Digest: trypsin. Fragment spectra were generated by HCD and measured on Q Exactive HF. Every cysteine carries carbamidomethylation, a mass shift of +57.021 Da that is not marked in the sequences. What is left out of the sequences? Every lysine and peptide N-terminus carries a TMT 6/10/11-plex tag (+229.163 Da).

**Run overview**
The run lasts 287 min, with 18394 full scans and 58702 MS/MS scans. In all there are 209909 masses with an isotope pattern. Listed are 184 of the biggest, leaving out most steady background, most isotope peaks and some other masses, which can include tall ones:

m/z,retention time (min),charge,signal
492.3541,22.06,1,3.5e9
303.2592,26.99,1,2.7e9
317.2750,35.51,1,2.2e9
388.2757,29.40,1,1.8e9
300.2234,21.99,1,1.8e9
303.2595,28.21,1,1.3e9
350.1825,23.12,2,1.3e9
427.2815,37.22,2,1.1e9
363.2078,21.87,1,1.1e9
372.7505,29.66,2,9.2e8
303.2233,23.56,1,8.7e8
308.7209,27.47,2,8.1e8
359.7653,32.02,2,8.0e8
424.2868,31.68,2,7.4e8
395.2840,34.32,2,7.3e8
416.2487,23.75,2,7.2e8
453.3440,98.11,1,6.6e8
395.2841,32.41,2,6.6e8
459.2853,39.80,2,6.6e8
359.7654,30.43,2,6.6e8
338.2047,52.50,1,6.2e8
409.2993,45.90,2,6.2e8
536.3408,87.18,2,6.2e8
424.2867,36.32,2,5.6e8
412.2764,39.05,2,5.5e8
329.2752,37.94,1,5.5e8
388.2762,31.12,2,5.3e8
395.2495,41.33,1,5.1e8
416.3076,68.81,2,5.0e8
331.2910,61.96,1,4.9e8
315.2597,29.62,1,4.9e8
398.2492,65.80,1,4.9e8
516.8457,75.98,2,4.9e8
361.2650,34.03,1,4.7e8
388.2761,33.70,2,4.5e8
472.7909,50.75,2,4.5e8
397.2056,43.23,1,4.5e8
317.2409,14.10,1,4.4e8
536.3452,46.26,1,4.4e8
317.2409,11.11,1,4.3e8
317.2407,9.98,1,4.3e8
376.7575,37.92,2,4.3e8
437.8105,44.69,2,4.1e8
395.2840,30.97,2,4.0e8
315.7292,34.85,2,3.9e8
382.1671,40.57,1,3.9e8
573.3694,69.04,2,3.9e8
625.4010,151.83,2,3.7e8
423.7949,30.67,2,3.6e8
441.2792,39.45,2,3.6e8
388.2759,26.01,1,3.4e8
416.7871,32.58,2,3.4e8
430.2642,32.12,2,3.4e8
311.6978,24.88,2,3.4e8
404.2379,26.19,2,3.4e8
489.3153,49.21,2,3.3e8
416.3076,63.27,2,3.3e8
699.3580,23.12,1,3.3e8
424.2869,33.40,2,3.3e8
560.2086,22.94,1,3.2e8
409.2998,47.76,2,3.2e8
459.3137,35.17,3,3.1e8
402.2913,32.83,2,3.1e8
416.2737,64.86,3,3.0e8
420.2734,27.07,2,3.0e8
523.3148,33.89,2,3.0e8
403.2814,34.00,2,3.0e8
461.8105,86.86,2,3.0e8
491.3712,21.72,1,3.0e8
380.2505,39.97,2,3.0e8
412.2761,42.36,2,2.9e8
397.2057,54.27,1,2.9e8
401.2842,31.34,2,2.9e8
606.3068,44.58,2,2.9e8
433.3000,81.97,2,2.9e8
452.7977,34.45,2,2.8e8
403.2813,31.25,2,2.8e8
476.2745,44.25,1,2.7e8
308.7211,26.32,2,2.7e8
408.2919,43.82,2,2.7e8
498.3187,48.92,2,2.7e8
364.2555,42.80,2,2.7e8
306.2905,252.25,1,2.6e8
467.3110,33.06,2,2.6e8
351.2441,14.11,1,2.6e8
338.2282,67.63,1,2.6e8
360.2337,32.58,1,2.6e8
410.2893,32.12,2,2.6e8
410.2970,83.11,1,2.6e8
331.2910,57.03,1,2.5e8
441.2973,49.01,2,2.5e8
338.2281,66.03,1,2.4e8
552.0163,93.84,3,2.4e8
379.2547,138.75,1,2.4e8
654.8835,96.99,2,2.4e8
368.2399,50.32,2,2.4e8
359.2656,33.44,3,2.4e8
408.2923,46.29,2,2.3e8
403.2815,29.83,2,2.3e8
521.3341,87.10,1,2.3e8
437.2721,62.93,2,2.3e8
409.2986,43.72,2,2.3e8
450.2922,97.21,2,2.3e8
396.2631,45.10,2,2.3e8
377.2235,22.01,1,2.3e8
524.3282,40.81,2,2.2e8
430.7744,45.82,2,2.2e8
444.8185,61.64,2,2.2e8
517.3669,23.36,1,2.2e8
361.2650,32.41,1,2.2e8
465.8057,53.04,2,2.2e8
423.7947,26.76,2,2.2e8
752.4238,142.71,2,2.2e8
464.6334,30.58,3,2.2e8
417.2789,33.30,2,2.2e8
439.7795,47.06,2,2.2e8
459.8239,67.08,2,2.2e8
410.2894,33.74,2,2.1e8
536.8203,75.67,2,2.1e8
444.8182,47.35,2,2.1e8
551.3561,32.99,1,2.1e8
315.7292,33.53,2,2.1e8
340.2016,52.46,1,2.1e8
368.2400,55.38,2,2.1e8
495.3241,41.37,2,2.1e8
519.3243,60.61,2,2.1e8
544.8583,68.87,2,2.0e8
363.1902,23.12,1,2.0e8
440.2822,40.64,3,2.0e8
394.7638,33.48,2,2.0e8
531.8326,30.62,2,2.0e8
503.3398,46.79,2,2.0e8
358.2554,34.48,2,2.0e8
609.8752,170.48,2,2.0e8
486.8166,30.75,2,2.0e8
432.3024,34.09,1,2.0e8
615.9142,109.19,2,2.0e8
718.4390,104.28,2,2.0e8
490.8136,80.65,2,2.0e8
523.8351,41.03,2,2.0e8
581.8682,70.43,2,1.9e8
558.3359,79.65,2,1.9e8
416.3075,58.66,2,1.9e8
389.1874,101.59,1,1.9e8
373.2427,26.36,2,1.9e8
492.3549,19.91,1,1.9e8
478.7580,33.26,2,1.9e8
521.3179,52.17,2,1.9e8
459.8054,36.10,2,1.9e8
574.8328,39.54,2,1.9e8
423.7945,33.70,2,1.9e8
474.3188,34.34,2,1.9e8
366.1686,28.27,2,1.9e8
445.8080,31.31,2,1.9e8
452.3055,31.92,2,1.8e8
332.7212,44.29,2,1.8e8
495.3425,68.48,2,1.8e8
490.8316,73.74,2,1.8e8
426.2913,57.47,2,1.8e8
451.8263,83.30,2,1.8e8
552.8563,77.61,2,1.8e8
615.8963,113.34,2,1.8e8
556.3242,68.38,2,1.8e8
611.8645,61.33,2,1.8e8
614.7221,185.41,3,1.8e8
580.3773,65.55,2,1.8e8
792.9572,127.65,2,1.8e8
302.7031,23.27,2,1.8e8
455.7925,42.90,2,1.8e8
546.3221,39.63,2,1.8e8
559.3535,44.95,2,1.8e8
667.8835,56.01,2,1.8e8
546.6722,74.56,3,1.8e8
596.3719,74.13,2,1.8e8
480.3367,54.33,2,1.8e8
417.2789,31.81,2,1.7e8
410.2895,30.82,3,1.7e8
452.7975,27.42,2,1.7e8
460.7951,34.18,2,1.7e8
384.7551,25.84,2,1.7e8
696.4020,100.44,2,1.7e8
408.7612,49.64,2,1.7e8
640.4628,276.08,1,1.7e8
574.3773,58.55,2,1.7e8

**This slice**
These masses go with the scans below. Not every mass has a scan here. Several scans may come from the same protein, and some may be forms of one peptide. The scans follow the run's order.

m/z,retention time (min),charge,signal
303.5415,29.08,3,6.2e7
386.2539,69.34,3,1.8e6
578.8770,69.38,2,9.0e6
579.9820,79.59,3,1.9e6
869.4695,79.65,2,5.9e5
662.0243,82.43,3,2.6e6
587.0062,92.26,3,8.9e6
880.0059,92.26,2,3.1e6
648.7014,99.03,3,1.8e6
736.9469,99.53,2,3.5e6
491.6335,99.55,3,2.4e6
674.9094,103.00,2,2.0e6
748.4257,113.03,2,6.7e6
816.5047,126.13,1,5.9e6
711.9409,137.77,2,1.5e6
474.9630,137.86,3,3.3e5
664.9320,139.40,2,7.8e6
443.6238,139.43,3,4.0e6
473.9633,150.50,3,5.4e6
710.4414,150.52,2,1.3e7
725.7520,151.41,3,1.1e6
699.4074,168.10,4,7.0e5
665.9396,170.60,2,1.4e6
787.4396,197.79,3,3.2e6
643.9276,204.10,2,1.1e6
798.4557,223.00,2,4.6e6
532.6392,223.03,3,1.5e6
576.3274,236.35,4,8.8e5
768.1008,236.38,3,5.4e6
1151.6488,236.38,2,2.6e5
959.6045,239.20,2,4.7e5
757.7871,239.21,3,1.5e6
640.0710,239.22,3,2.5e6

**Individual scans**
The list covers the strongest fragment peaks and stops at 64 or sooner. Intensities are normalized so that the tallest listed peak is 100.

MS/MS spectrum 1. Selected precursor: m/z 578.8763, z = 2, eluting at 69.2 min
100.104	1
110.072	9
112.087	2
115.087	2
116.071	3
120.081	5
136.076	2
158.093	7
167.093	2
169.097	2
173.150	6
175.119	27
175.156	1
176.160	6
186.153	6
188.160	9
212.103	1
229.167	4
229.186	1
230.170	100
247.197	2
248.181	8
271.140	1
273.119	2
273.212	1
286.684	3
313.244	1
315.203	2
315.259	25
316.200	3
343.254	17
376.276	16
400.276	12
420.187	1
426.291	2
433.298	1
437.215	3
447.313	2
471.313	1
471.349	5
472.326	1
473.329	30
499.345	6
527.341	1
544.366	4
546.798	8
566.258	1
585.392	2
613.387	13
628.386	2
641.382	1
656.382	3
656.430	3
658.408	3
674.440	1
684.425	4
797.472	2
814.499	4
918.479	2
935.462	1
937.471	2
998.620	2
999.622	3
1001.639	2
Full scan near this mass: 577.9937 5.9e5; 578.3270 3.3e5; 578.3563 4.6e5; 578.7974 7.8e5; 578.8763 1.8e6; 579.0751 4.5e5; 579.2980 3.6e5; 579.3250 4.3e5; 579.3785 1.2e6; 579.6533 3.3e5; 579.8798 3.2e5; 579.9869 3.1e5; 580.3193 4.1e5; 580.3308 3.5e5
Rank 1: IGVNAPK (prob. 99%)
Interpreted peaks: y1 376.276, y2 473.329, y3 544.366, y4 658.408, y6 814.499, b1 343.254, b2 400.276, b3 499.345, b4 613.387, b5 684.425, y3-NH3 527.341, y4-NH3 641.382, y6-NH3 797.472, a1 315.259, a3 471.349, a4 585.392, a5 656.430, GVN internal 271.140, intact tag 230.170

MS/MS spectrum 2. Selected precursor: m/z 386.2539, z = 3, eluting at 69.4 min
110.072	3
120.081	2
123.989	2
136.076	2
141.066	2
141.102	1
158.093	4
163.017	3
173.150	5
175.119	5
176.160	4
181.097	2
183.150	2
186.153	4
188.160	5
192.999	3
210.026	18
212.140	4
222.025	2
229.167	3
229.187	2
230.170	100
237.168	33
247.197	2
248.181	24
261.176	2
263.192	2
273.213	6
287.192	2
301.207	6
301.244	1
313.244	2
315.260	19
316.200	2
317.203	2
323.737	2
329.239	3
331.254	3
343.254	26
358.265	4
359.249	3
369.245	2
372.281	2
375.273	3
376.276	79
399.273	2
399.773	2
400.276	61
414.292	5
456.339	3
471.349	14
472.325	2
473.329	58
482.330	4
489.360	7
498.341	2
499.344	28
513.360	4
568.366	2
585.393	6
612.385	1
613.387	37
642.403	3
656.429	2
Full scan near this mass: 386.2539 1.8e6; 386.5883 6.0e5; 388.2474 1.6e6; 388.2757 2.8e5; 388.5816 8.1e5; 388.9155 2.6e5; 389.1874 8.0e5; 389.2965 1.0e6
Same neutral mass as scan 1, at another charge and at about the same time. The peaks in common include scan 1's b1, b2, b3, b4, y1 and y2.
Rank 1: IGVNAPK (prob. 95%)
Interpreted peaks: y1 376.276, y2 473.329, y2²⁺ 237.168, b1 343.254, b2 400.276, b3 499.344, b4 613.387, y1-H2O 358.265, y1-NH3 359.249, a1 315.260, a2 372.281, a3 471.349, a4 585.393, intact tag 230.170

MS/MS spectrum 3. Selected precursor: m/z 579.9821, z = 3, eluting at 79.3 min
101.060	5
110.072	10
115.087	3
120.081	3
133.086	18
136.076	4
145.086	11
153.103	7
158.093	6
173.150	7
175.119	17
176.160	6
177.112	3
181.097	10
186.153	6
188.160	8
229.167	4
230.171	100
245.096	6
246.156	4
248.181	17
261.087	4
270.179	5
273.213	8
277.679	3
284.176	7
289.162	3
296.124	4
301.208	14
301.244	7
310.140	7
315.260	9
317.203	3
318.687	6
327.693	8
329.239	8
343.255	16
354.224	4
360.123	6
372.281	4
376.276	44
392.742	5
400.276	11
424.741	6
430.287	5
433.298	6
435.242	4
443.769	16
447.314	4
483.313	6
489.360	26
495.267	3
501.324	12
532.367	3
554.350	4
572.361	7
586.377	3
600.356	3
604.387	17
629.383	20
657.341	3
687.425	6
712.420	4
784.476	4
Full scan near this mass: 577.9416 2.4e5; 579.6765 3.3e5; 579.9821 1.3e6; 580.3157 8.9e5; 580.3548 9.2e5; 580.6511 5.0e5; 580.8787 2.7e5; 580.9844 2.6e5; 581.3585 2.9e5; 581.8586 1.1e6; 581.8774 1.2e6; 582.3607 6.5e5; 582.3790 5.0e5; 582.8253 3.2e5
Rank 1: AVTAGM[+15.9949]NPM[+15.9949]DLK (prob. 99%)
Interpreted peaks: y1 376.276, y2 489.360, y3 604.387, y5²⁺ 424.741, b1 301.208, b2 400.276, b3 501.324, b4 572.361, b5 629.383, y3-H2O 586.377, y4-CH4SO 687.425, y5-CH4SO 784.476, y5-CH4SO²⁺ 392.742, b3-H2O 483.313, b4-H2O 554.350, b6-CH4SO 712.420, a1 273.213, a2 372.281, PM[+15.9949]D internal 360.123, intact tag 230.171

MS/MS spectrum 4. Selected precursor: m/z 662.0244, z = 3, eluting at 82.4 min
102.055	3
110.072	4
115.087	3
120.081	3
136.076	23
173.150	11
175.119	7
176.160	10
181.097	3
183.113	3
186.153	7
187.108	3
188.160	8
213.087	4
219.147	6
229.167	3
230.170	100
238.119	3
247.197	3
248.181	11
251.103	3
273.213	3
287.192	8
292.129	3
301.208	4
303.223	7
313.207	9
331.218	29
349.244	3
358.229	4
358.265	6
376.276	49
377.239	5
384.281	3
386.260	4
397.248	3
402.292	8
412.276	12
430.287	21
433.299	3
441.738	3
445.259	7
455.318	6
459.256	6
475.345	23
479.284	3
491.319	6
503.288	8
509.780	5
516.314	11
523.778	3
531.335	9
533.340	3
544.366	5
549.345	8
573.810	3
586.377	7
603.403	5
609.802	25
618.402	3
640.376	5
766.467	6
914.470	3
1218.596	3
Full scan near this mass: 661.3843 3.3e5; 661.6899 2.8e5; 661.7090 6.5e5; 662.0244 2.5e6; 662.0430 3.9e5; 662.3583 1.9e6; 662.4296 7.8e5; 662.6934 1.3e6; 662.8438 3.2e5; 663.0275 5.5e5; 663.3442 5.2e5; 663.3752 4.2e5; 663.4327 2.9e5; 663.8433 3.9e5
Rank 1: FRPGTEEGDYQVK (prob. 99%)
Interpreted peaks: y1 376.276, y2 475.345, y3 603.403, y4 766.467, b1 377.239, b2 533.340, b6²⁺ 459.256, b7²⁺ 523.778, b9 1218.596, b9²⁺ 609.802, y1-H2O 358.265, y3-NH3 586.377, b2-NH3 516.314, a1 349.244, Imm-E 102.055, Imm-F 120.081, Imm-Y 136.076, intact tag 230.170

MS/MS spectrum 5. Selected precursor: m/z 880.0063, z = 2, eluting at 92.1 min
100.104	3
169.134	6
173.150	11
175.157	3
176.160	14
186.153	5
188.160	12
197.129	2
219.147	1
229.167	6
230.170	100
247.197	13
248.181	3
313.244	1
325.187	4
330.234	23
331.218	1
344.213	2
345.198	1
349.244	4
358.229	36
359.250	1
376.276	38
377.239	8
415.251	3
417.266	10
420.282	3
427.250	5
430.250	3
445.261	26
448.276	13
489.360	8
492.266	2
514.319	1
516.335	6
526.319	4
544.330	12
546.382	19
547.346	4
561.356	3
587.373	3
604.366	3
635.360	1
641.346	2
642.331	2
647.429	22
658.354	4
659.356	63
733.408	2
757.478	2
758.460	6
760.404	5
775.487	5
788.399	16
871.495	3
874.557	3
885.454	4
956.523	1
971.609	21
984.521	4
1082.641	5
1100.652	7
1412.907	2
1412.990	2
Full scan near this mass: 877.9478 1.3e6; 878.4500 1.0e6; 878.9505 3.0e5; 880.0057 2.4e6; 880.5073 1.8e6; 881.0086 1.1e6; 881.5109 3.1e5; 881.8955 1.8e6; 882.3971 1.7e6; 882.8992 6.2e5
Rank 1: QSVDEPVQTGLK (prob. 99%)
Interpreted peaks: y1 376.276, y2 489.360, y3 546.382, y4 647.429, y5 775.487, y6 874.557, y7 971.609, y8 1100.652, b1 358.229, b2 445.261, b3 544.330, b4 659.356, b5 788.399, b6 885.454, b7 984.521, y1-NH3 359.250, y5-H2O 757.478, y5-NH3 758.460, y8-H2O 1082.641, b2-H2O 427.250, b3-H2O 526.319, b4-H2O 641.346, b4-NH3 642.331, a1 330.234, a2 417.266, a3 516.335, a5 760.404, a7 956.523, p-NH3²⁺ 871.495, PV-CO internal 169.134, PV internal 197.129, PVQ internal 325.187, intact tag 230.170

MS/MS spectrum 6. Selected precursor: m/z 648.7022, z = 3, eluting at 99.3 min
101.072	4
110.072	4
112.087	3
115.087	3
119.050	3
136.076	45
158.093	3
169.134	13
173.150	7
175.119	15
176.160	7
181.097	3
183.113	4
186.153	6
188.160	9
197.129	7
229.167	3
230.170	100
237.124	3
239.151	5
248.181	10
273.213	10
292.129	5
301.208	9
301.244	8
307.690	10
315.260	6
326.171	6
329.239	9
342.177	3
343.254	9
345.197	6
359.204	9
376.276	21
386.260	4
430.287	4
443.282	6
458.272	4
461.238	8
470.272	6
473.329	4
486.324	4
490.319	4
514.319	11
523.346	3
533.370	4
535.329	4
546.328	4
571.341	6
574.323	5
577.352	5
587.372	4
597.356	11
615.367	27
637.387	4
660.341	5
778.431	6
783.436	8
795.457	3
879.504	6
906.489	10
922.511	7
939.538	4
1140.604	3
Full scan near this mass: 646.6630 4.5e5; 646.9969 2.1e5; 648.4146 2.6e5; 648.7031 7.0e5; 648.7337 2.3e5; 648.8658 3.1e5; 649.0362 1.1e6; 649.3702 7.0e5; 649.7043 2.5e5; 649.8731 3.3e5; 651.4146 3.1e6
Rank 1: VGGATYQVPVEVRPSR (prob. 99%)
Interpreted peaks: y1 175.119, y3 359.204, y5²⁺ 307.690, y8 939.538, y8²⁺ 470.272, b1 329.239, b2 386.260, b3 443.282, b4 514.319, b5 615.367, b6 778.431, b7 906.489, y1-NH3 158.093, y3-NH3 342.177, y8-NH3 922.511, b5-H2O 597.356, a1 301.244, a4 486.324, a5 587.372, PVE internal 326.171, Imm-Q 101.072, Imm-R-NH3 112.087, Imm-Y 136.076, intact tag 230.170

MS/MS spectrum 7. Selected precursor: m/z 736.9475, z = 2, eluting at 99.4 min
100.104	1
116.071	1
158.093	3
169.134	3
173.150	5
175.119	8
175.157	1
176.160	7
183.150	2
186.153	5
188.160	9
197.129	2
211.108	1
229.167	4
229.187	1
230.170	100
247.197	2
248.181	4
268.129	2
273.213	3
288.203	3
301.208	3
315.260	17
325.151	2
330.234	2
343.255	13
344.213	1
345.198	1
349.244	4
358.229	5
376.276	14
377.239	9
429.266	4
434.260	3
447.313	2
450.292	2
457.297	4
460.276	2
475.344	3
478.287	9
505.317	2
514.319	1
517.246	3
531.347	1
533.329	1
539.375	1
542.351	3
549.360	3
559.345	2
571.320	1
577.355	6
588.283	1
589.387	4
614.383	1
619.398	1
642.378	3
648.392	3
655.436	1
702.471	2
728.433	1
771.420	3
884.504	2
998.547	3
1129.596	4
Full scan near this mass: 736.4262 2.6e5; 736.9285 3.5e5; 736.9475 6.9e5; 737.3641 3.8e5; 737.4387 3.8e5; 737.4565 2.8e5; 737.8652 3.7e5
Rank 1: LNGQEINVK (prob. 99%)
Interpreted peaks: y1 376.276, y2 475.344, y3 589.387, y4 702.471, b1 343.255, b2 457.297, b3 514.319, b4 642.378, b5 771.420, b6 884.504, b7 998.547, a1 315.260, a4 614.383, p-NH3²⁺ 728.433, intact tag 230.170

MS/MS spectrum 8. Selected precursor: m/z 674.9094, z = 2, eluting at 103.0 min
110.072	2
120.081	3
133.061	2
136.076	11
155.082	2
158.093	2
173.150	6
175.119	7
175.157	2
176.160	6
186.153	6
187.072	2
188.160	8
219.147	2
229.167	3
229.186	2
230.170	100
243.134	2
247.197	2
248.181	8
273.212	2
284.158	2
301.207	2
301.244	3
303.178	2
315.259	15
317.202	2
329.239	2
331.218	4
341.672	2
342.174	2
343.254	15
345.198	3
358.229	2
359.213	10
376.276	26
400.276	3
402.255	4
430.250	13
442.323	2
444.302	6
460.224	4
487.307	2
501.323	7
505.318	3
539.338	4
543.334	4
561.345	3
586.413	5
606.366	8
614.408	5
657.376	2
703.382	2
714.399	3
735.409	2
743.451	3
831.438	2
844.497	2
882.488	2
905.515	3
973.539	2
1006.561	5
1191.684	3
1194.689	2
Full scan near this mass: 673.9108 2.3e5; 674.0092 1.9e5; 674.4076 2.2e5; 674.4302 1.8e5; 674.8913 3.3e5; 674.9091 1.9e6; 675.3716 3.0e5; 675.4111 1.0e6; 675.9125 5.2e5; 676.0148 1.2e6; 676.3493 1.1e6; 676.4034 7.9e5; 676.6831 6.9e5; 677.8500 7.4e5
Rank 1: LTGLETEK (prob. 99%)
Interpreted peaks: y1 376.276, y2 505.318, y3 606.366, y4 735.409, y6 905.515, y7 1006.561, b1 343.254, b2 444.302, b3 501.323, b4 614.408, b5 743.451, b6 844.497, b7 973.539, y2-H2O 487.307, a1 315.259, a4 586.413, intact tag 230.170

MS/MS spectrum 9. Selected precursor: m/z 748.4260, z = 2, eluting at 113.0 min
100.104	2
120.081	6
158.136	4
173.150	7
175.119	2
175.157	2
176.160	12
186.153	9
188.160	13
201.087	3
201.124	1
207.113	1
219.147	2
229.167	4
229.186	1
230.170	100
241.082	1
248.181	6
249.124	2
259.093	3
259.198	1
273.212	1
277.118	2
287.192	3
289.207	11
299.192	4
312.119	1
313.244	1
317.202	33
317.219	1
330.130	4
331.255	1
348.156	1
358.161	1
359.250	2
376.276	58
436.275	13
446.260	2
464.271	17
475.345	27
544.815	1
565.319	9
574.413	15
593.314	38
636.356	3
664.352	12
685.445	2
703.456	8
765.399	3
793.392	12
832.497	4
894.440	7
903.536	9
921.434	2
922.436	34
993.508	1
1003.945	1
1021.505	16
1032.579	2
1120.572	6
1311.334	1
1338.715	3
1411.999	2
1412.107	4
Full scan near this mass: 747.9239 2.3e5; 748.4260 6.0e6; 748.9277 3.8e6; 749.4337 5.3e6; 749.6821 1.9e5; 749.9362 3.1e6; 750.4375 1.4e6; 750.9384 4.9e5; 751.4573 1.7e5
Rank 1: SFEAEEVVK (prob. 99%)
Interpreted peaks: y1 376.276, y2 475.345, y3 574.413, y4 703.456, y5 832.497, y6 903.536, y7 1032.579, b1 317.202, b2 464.271, b3 593.314, b4 664.352, b5 793.392, b6 922.436, b7 1021.505, b8 1120.572, y1-NH3 359.250, y4-H2O 685.445, b2-H2O 446.260, a1 289.207, a2 436.275, a3 565.319, a4 636.356, a5 765.399, a6 894.440, a7 993.508, EA internal 201.087, EE-H2O internal 241.082, FE-CO internal 249.124, EE internal 259.093, FE internal 277.118, EAE-H2O internal 312.119, EAE internal 330.130, FEA internal 348.156, EEV internal 358.161, Imm-F 120.081, intact tag 230.170

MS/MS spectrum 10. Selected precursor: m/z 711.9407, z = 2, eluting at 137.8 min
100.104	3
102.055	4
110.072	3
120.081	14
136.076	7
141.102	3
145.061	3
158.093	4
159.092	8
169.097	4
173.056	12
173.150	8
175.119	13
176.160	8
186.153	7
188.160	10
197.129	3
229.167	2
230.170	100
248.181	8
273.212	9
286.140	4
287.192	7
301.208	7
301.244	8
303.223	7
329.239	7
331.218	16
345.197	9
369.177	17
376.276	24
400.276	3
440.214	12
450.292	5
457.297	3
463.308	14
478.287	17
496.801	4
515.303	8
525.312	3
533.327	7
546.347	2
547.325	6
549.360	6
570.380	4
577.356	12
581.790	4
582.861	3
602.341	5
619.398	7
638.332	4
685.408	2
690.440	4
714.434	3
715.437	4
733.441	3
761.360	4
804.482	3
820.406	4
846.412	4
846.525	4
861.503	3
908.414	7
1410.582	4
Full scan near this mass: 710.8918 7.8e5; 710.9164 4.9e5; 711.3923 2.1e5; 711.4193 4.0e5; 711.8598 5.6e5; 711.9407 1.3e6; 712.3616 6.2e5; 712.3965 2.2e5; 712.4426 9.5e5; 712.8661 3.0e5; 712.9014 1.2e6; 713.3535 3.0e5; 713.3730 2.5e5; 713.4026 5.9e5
Rank 1: TFVLNGVSK (prob. 99%)
Interpreted peaks: y1 376.276, y2 463.308, y4 619.398, y5 733.441, y6 846.525, b1 331.218, b2 478.287, b3 577.356, b4 690.440, b5 804.482, b6 861.503, y5-H2O 715.437, a1 303.223, a2 450.292, a3 549.360, Imm-F 120.081, intact tag 230.170

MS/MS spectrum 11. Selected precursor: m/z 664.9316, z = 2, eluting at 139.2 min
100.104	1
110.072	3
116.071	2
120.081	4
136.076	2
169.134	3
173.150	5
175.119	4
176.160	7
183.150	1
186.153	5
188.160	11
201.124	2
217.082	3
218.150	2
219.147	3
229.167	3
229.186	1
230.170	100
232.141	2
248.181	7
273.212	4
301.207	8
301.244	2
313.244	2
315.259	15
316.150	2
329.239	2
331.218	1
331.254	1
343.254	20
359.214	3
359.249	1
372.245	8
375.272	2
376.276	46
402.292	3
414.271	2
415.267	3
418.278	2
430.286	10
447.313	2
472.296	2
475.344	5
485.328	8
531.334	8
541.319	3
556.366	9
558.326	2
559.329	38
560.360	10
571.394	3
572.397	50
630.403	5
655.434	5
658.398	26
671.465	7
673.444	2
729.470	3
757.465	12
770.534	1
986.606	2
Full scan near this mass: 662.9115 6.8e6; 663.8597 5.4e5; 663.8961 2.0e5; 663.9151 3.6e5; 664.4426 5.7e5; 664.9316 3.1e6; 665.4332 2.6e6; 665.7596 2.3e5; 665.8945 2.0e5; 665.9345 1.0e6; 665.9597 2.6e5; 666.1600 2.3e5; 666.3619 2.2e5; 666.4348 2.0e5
Rank 1: LSEVVPVK (prob. 99%)
Interpreted peaks: y1 376.276, y2 475.344, y3 572.397, y4 671.465, y5 770.534, y7 986.606, b1 343.254, b2 430.286, b3 559.329, b4 658.398, b5 757.465, y1-NH3 359.249, b3-H2O 541.319, a1 315.259, a2 402.292, a3 531.334, a4 630.403, a5 729.470, SE internal 217.082, SEV internal 316.150, intact tag 230.170

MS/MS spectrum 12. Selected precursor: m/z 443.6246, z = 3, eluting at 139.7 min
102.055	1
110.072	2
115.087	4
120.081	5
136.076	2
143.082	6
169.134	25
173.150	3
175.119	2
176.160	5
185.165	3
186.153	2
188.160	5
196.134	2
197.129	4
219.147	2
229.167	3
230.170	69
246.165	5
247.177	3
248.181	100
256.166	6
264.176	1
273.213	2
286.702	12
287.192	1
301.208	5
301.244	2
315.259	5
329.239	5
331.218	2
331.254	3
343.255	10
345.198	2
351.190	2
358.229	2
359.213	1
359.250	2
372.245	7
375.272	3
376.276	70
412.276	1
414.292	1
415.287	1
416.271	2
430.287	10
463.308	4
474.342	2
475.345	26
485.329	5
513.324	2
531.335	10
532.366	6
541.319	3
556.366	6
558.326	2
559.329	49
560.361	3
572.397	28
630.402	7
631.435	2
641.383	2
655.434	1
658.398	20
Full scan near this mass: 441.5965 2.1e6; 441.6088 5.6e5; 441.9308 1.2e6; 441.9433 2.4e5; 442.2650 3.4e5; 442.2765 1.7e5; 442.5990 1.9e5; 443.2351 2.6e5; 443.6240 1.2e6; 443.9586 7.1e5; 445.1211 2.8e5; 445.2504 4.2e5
The same neutral mass as scan 11, in a different charge state and at about the same time. The peaks in common include scan 11's b1, b2, b3, b4, y1, y2 and y3.
Rank 1: LSEVVPVK (prob. 99%)
Interpreted peaks: y1 376.276, y2 475.345, y3 572.397, y3²⁺ 286.702, b1 343.255, b2 430.287, b3 559.329, b4 658.398, y1-NH3 359.250, b2-H2O 412.276, b3-H2O 541.319, a1 315.259, a3 531.335, a4 630.402, VP-CO internal 169.134, VP internal 197.129, Imm-E 102.055, intact tag 230.170

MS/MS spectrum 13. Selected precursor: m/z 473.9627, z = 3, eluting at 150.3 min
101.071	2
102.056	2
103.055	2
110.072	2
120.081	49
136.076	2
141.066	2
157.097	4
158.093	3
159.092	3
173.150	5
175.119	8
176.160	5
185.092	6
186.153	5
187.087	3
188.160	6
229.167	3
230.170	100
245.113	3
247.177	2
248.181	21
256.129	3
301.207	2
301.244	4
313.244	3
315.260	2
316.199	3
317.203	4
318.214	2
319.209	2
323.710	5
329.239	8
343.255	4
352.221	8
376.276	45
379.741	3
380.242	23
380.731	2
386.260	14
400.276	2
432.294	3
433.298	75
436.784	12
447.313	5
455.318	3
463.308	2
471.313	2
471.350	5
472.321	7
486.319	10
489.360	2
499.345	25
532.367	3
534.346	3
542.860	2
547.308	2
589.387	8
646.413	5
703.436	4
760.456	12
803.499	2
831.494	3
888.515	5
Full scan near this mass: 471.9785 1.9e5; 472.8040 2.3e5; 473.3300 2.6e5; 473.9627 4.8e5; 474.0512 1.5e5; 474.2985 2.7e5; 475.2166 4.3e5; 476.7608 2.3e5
Rank 1: VGLFGGAGVGK (prob. 99%)
Interpreted peaks: y1 376.276, y2 433.298, y3 532.367, y4 589.387, b1 329.239, b2 386.260, b3 499.345, b4 646.413, b5 703.436, b6 760.456, b7 831.494, b8 888.515, a1 301.244, a3 471.350, a7 803.499, GV internal 157.097, Imm-F 120.081, intact tag 230.170

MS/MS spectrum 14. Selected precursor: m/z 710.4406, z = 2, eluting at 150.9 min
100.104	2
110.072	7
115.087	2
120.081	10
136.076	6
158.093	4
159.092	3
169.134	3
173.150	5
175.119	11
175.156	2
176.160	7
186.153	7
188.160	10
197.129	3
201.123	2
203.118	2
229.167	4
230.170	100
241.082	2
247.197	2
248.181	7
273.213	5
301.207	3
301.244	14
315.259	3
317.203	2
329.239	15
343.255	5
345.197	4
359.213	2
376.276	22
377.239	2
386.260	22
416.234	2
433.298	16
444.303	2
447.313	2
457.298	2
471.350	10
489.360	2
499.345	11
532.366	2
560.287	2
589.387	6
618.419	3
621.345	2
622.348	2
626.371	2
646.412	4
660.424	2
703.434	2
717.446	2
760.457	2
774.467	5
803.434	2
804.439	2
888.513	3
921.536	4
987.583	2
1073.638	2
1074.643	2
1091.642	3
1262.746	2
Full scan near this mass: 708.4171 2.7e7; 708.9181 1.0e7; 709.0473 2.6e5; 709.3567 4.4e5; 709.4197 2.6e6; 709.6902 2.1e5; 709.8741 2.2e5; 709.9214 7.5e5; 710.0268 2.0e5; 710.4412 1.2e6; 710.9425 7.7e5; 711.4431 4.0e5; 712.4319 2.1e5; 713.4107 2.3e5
The same neutral mass as scan 13, at another charge. The peaks in common include scan 13's b4, b5, b6, b8, y1, y2, y3 and y4.
Rank 1: VGLFGGAGVGK (prob. 99%)
Interpreted peaks: y1 376.276, y2 433.298, y3 532.366, y4 589.387, y5 660.424, y6 717.446, y7 774.467, y8 921.536, y10 1091.642, b1 329.239, b2 386.260, b3 499.345, b4 646.412, b5 703.434, b6 760.457, b8 888.513, b9 987.583, a1 301.244, a3 471.350, a4 618.419, Imm-F 120.081, intact tag 230.170

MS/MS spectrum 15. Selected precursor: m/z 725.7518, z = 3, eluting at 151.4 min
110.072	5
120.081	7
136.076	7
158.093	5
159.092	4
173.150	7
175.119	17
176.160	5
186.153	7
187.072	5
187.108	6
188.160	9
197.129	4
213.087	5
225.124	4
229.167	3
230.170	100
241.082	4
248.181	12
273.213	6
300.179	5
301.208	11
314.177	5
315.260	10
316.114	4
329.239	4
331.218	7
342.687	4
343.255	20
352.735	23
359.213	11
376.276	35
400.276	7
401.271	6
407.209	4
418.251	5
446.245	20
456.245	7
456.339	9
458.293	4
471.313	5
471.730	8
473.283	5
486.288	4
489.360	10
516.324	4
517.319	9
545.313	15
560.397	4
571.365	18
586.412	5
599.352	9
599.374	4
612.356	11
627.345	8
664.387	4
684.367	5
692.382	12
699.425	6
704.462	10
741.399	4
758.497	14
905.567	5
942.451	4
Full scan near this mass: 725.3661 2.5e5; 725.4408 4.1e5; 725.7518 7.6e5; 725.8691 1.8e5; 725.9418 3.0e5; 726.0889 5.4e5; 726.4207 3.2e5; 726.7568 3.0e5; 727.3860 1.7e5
Rank 1: LIDQSTQEIVDTAKR (prob. 99%)
Interpreted peaks: y1 175.119, y4 704.462, y4²⁺ 352.735, y7²⁺ 516.324, b1 343.255, b2 456.339, b3 571.365, b4 699.425, y1-NH3 158.093, a1 315.260, intact tag 230.170

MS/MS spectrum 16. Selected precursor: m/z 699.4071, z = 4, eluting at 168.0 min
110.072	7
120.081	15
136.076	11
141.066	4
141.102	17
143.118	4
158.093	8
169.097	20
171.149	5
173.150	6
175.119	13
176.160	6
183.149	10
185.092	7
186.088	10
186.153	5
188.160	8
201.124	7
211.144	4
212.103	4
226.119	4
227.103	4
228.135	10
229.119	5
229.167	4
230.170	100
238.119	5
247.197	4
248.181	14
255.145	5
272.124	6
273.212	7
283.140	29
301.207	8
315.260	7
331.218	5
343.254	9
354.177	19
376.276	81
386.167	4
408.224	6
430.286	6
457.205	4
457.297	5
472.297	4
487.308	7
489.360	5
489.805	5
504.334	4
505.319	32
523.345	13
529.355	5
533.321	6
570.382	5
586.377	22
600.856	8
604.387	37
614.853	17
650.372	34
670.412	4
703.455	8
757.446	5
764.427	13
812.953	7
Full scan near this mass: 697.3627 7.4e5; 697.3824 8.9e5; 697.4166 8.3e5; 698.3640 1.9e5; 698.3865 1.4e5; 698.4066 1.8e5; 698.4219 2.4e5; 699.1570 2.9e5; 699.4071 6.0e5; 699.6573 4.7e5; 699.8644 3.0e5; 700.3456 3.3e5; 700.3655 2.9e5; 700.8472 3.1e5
Rank 1: YKVESYAVEPLPANAVVEK at M+1 (prob. 98%)
Interpreted peaks: y1 376.276, y2 505.319, y3 604.387, y4 703.455, b4²⁺ 489.805, b5²⁺ 533.321, b6²⁺ 614.853, b7²⁺ 650.372, b9²⁺ 764.427, b10²⁺ 812.953, y2-H2O 487.308, y3-H2O 586.377, PAN internal 283.140, PANA internal 354.177, Imm-Y 136.076, intact tag 230.170

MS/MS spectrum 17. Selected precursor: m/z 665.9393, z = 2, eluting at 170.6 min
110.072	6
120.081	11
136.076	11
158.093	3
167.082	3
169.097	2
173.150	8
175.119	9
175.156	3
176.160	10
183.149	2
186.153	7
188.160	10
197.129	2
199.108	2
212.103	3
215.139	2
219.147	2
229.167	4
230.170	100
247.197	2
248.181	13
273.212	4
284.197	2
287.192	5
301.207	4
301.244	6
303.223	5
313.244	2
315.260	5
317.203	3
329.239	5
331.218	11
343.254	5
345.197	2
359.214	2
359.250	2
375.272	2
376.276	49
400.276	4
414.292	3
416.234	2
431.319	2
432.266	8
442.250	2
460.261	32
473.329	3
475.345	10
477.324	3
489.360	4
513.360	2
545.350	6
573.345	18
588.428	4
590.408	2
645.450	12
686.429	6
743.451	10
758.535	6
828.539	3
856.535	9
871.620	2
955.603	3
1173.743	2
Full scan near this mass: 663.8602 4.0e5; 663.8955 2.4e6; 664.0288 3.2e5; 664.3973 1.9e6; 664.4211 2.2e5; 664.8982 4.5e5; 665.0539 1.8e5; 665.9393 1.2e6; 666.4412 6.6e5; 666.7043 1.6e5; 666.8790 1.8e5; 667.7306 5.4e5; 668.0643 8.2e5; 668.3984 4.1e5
Rank 1: TEILGLVK (prob. 99%)
Interpreted peaks: y1 376.276, y2 475.345, y3 588.428, y4 645.450, y5 758.535, y6 871.620, b1 331.218, b2 460.261, b3 573.345, b4 686.429, b5 743.451, b6 856.535, b7 955.603, y1-NH3 359.250, b2-H2O 442.250, a1 303.223, a2 432.266, a3 545.350, a6 828.539, ILG internal 284.197, intact tag 230.170

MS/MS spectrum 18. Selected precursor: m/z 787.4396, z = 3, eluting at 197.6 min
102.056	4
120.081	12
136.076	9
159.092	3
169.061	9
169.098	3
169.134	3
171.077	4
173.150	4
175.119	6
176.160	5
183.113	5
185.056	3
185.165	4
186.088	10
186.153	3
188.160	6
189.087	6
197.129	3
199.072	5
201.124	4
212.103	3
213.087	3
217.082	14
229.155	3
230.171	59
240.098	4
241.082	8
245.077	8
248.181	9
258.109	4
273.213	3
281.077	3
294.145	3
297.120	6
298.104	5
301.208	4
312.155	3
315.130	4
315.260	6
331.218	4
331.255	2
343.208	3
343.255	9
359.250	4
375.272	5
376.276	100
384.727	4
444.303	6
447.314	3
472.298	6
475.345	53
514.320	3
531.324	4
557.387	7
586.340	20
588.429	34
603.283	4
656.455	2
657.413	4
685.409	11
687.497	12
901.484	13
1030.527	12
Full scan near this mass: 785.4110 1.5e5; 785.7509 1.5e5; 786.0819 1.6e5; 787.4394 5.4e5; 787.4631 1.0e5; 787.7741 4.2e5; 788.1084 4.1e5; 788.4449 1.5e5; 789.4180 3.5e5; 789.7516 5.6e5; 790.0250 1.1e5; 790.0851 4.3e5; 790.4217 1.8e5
Rank 1: IENVTDELSEGQEVLVK (prob. 99%)
Interpreted peaks: y1 376.276, y2 475.345, y3 588.429, y4 687.497, b1 343.255, b2 472.298, b3 586.340, b4 685.409, b6 901.484, b7 1030.527, y1-NH3 359.250, a1 315.260, a2 444.303, a4 657.413, VT-H2O internal 183.113, GQ internal 186.088, TD-CO internal 189.087, TD-H2O internal 199.072, VT internal 201.124, TD internal 217.082, QE-H2O internal 240.098, DE internal 245.077, QE internal 258.109, EGQ-H2O internal 297.120, EGQ internal 315.130, Imm-E 102.056, intact tag 230.171

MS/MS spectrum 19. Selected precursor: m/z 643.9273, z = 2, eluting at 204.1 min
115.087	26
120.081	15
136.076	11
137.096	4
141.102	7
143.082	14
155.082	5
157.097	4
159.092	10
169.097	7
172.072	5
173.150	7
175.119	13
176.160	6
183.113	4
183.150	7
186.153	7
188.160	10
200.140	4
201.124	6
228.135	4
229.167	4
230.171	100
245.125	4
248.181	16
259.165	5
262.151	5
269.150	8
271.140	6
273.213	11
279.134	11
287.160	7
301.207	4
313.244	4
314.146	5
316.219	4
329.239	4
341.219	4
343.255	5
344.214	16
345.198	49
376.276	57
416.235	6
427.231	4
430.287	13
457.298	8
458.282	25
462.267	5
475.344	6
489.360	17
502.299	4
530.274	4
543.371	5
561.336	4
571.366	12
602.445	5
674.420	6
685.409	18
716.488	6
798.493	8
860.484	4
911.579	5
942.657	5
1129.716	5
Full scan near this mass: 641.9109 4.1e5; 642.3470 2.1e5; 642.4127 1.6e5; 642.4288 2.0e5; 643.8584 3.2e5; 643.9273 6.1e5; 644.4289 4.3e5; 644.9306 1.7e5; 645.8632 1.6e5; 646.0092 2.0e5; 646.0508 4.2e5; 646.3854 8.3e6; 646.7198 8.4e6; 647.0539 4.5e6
Rank 1: DLLNLLK (prob. 98%)
Interpreted peaks: y1 376.276, y2 489.360, y3 602.445, y4 716.488, y6 942.657, b1 345.198, b2 458.282, b3 571.366, b4 685.409, b5 798.493, b6 911.579, a2 430.287, a3 543.371, LLN internal 341.219, intact tag 230.171

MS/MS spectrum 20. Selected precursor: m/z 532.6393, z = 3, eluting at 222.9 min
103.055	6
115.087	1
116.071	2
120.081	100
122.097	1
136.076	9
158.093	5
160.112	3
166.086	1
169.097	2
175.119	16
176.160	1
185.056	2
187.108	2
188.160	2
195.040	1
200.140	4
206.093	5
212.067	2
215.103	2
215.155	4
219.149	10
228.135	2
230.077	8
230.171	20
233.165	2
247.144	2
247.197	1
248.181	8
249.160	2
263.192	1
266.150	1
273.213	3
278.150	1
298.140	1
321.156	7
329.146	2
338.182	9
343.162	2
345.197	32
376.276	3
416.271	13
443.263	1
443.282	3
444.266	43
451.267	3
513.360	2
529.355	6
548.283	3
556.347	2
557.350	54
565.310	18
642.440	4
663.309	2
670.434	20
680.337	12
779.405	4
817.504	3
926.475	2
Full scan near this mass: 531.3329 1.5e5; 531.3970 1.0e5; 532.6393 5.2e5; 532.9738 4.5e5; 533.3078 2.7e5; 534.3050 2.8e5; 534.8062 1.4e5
Rank 1: DVLLFVDNIYR (prob. 99%)
Interpreted peaks: y1 175.119, y2 338.182, y3 451.267, y4 565.310, y5 680.337, y6 779.405, y7 926.475, b1 345.197, b2 444.266, b3 557.350, b4 670.434, b5 817.504, y1-NH3 158.093, y2-NH3 321.156, y4-NH3 548.283, y5-NH3 663.309, a2 416.271, a3 529.355, a4 642.440, VD-CO internal 187.108, NI-CO internal 200.140, VD internal 215.103, FV-CO internal 219.149, NI internal 228.135, DN internal 230.077, FV internal 247.144, VDN internal 329.146, DNI internal 343.162, Imm-F 120.081, Imm-Y 136.076, intact tag 230.171

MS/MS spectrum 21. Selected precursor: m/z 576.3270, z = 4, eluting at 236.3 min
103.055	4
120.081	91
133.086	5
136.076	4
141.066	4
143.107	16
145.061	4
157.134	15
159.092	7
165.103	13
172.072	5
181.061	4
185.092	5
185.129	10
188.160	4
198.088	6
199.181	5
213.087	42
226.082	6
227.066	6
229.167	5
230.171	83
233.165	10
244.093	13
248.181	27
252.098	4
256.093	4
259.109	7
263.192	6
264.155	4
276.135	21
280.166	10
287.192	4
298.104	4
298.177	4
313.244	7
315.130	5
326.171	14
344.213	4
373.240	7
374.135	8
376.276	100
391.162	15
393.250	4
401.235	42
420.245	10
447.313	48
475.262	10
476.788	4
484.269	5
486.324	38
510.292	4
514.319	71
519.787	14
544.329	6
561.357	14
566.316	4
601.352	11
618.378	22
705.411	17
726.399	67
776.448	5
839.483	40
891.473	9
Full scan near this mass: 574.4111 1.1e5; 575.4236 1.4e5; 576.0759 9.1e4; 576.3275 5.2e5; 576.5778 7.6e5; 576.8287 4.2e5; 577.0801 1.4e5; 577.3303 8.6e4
Rank 1: GGGIPDLIAIFQDASGNAK (prob. 99%)
Interpreted peaks: y1 376.276, y2 447.313, y3 561.357, y4 618.378, y5 705.411, y6 776.448, y7 891.473, b1 287.192, b2 344.213, b3 401.235, b4 514.319, b6 726.399, b7 839.483, y3-NH3 544.329, y4-NH3 601.352, a3 373.240, a4 486.324, SG internal 145.061, IA-CO internal 157.134, GN internal 172.072, PD-CO internal 185.092, IA internal 185.129, PD internal 213.087, QD internal 244.093, FQ internal 276.135, QDA internal 315.130, IPD internal 326.171, FQD internal 391.162, PDLIA internal 510.292, Imm-F 120.081, intact tag 230.171

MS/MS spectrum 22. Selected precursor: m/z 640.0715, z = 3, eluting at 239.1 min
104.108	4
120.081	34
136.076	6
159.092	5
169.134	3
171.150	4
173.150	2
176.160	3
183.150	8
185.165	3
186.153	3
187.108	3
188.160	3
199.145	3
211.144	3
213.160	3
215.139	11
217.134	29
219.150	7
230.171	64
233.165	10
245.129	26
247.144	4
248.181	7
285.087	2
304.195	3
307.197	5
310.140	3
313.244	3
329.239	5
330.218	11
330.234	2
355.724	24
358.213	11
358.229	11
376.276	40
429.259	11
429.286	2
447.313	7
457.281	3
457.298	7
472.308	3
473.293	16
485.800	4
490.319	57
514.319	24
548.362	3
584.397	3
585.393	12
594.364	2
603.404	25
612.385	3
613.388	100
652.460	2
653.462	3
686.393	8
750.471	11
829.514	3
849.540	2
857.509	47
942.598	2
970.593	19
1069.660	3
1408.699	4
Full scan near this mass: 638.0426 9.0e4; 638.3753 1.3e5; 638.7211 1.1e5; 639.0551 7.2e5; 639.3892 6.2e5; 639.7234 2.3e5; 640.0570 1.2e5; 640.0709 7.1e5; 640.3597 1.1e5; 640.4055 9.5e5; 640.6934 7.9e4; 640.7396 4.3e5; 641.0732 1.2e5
Rank 1: QVGVPFIVVFLNK (prob. 99%)
Interpreted peaks: y1 376.276, y2 490.319, y3 603.404, y4 750.471, y5 849.540, b1 358.229, b2 457.298, b3 514.319, b4 613.388, b6 857.509, b7 970.593, b8 1069.660, y2-H2O 472.308, y2-NH3 473.293, y3-H2O 585.393, a1 330.234, a6 829.514, a7 942.598, VV-CO internal 171.150, IV-CO internal 185.165, VV internal 199.145, IV internal 213.160, PF-CO internal 217.134, VF-CO internal 219.150, PF internal 245.129, VF internal 247.144, PFI internal 358.213, VPFI internal 457.281, Imm-F 120.081, intact tag 230.171

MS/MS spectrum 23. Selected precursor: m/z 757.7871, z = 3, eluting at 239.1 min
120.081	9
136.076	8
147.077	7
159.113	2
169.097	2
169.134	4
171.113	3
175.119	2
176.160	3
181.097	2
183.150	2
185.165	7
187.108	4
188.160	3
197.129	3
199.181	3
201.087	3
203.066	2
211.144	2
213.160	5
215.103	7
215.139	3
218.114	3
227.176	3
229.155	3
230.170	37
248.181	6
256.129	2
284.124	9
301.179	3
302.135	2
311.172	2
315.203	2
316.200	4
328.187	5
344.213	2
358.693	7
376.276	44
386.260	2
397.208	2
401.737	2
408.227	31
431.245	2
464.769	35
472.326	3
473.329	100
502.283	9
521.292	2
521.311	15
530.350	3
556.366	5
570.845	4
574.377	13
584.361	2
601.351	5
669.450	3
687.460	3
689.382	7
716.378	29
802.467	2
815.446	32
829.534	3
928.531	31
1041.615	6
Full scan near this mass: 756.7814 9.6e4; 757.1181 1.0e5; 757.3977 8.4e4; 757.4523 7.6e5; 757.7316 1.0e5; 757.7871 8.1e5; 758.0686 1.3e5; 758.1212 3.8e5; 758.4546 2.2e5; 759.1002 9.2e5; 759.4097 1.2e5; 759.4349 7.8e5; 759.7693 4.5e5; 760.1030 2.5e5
Rank 1: SNAVDVIIVDSVAALTPK at M+1 (prob. 99%)
Interpreted peaks: y1 376.276, y2 473.329, y3 574.377, y4 687.460, y6 829.534, b2 431.245, b3 502.283, b4 601.351, b5 716.378, b6 815.446, b7 928.531, b8 1041.615, y3-H2O 556.366, y4-H2O 669.450, SV-CO internal 159.113, SV-H2O internal 169.097, AV internal 171.113, VI-CO internal 185.165, SV internal 187.108, LT-H2O internal 197.129, II-CO internal 199.181, DS internal 203.066, VI internal 213.160, VD internal 215.103, LT internal 215.139, II internal 227.176, VDS-H2O internal 284.124, VDS internal 302.135, DVI internal 328.187, intact tag 230.170

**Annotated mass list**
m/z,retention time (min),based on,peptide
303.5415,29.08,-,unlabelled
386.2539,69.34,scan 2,IGVNAPK
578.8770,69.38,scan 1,IGVNAPK
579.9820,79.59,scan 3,AVTAGM[+15.9949]NPM[+15.9949]DLK
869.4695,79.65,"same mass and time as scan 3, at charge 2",AVTAGM[+15.9949]NPM[+15.9949]DLK
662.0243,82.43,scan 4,FRPGTEEGDYQVK
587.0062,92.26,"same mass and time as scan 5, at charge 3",QSVDEPVQTGLK
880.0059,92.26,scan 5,QSVDEPVQTGLK
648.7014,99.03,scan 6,VGGATYQVPVEVRPSR
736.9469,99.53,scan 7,LNGQEINVK
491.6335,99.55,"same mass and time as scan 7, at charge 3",LNGQEINVK
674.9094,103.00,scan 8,LTGLETEK
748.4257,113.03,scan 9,SFEAEEVVK
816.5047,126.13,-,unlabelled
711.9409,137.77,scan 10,TFVLNGVSK
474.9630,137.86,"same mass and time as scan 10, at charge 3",TFVLNGVSK
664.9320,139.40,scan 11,LSEVVPVK
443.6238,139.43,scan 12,LSEVVPVK
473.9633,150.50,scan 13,VGLFGGAGVGK
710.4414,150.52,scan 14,VGLFGGAGVGK
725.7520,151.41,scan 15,LIDQSTQEIVDTAKR
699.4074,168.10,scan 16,YKVESYAVEPLPANAVVEK at M+1
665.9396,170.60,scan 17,TEILGLVK
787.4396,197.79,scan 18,IENVTDELSEGQEVLVK
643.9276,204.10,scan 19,DLLNLLK
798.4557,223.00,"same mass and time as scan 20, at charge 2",DVLLFVDNIYR
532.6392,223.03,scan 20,DVLLFVDNIYR
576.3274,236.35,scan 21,GGGIPDLIAIFQDASGNAK
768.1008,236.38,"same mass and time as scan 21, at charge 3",GGGIPDLIAIFQDASGNAK
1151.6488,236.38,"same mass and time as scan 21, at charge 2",GGGIPDLIAIFQDASGNAK
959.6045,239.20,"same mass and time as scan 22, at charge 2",QVGVPFIVVFLNK
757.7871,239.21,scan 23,SNAVDVIIVDSVAALTPK at M+1
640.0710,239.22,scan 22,QVGVPFIVVFLNK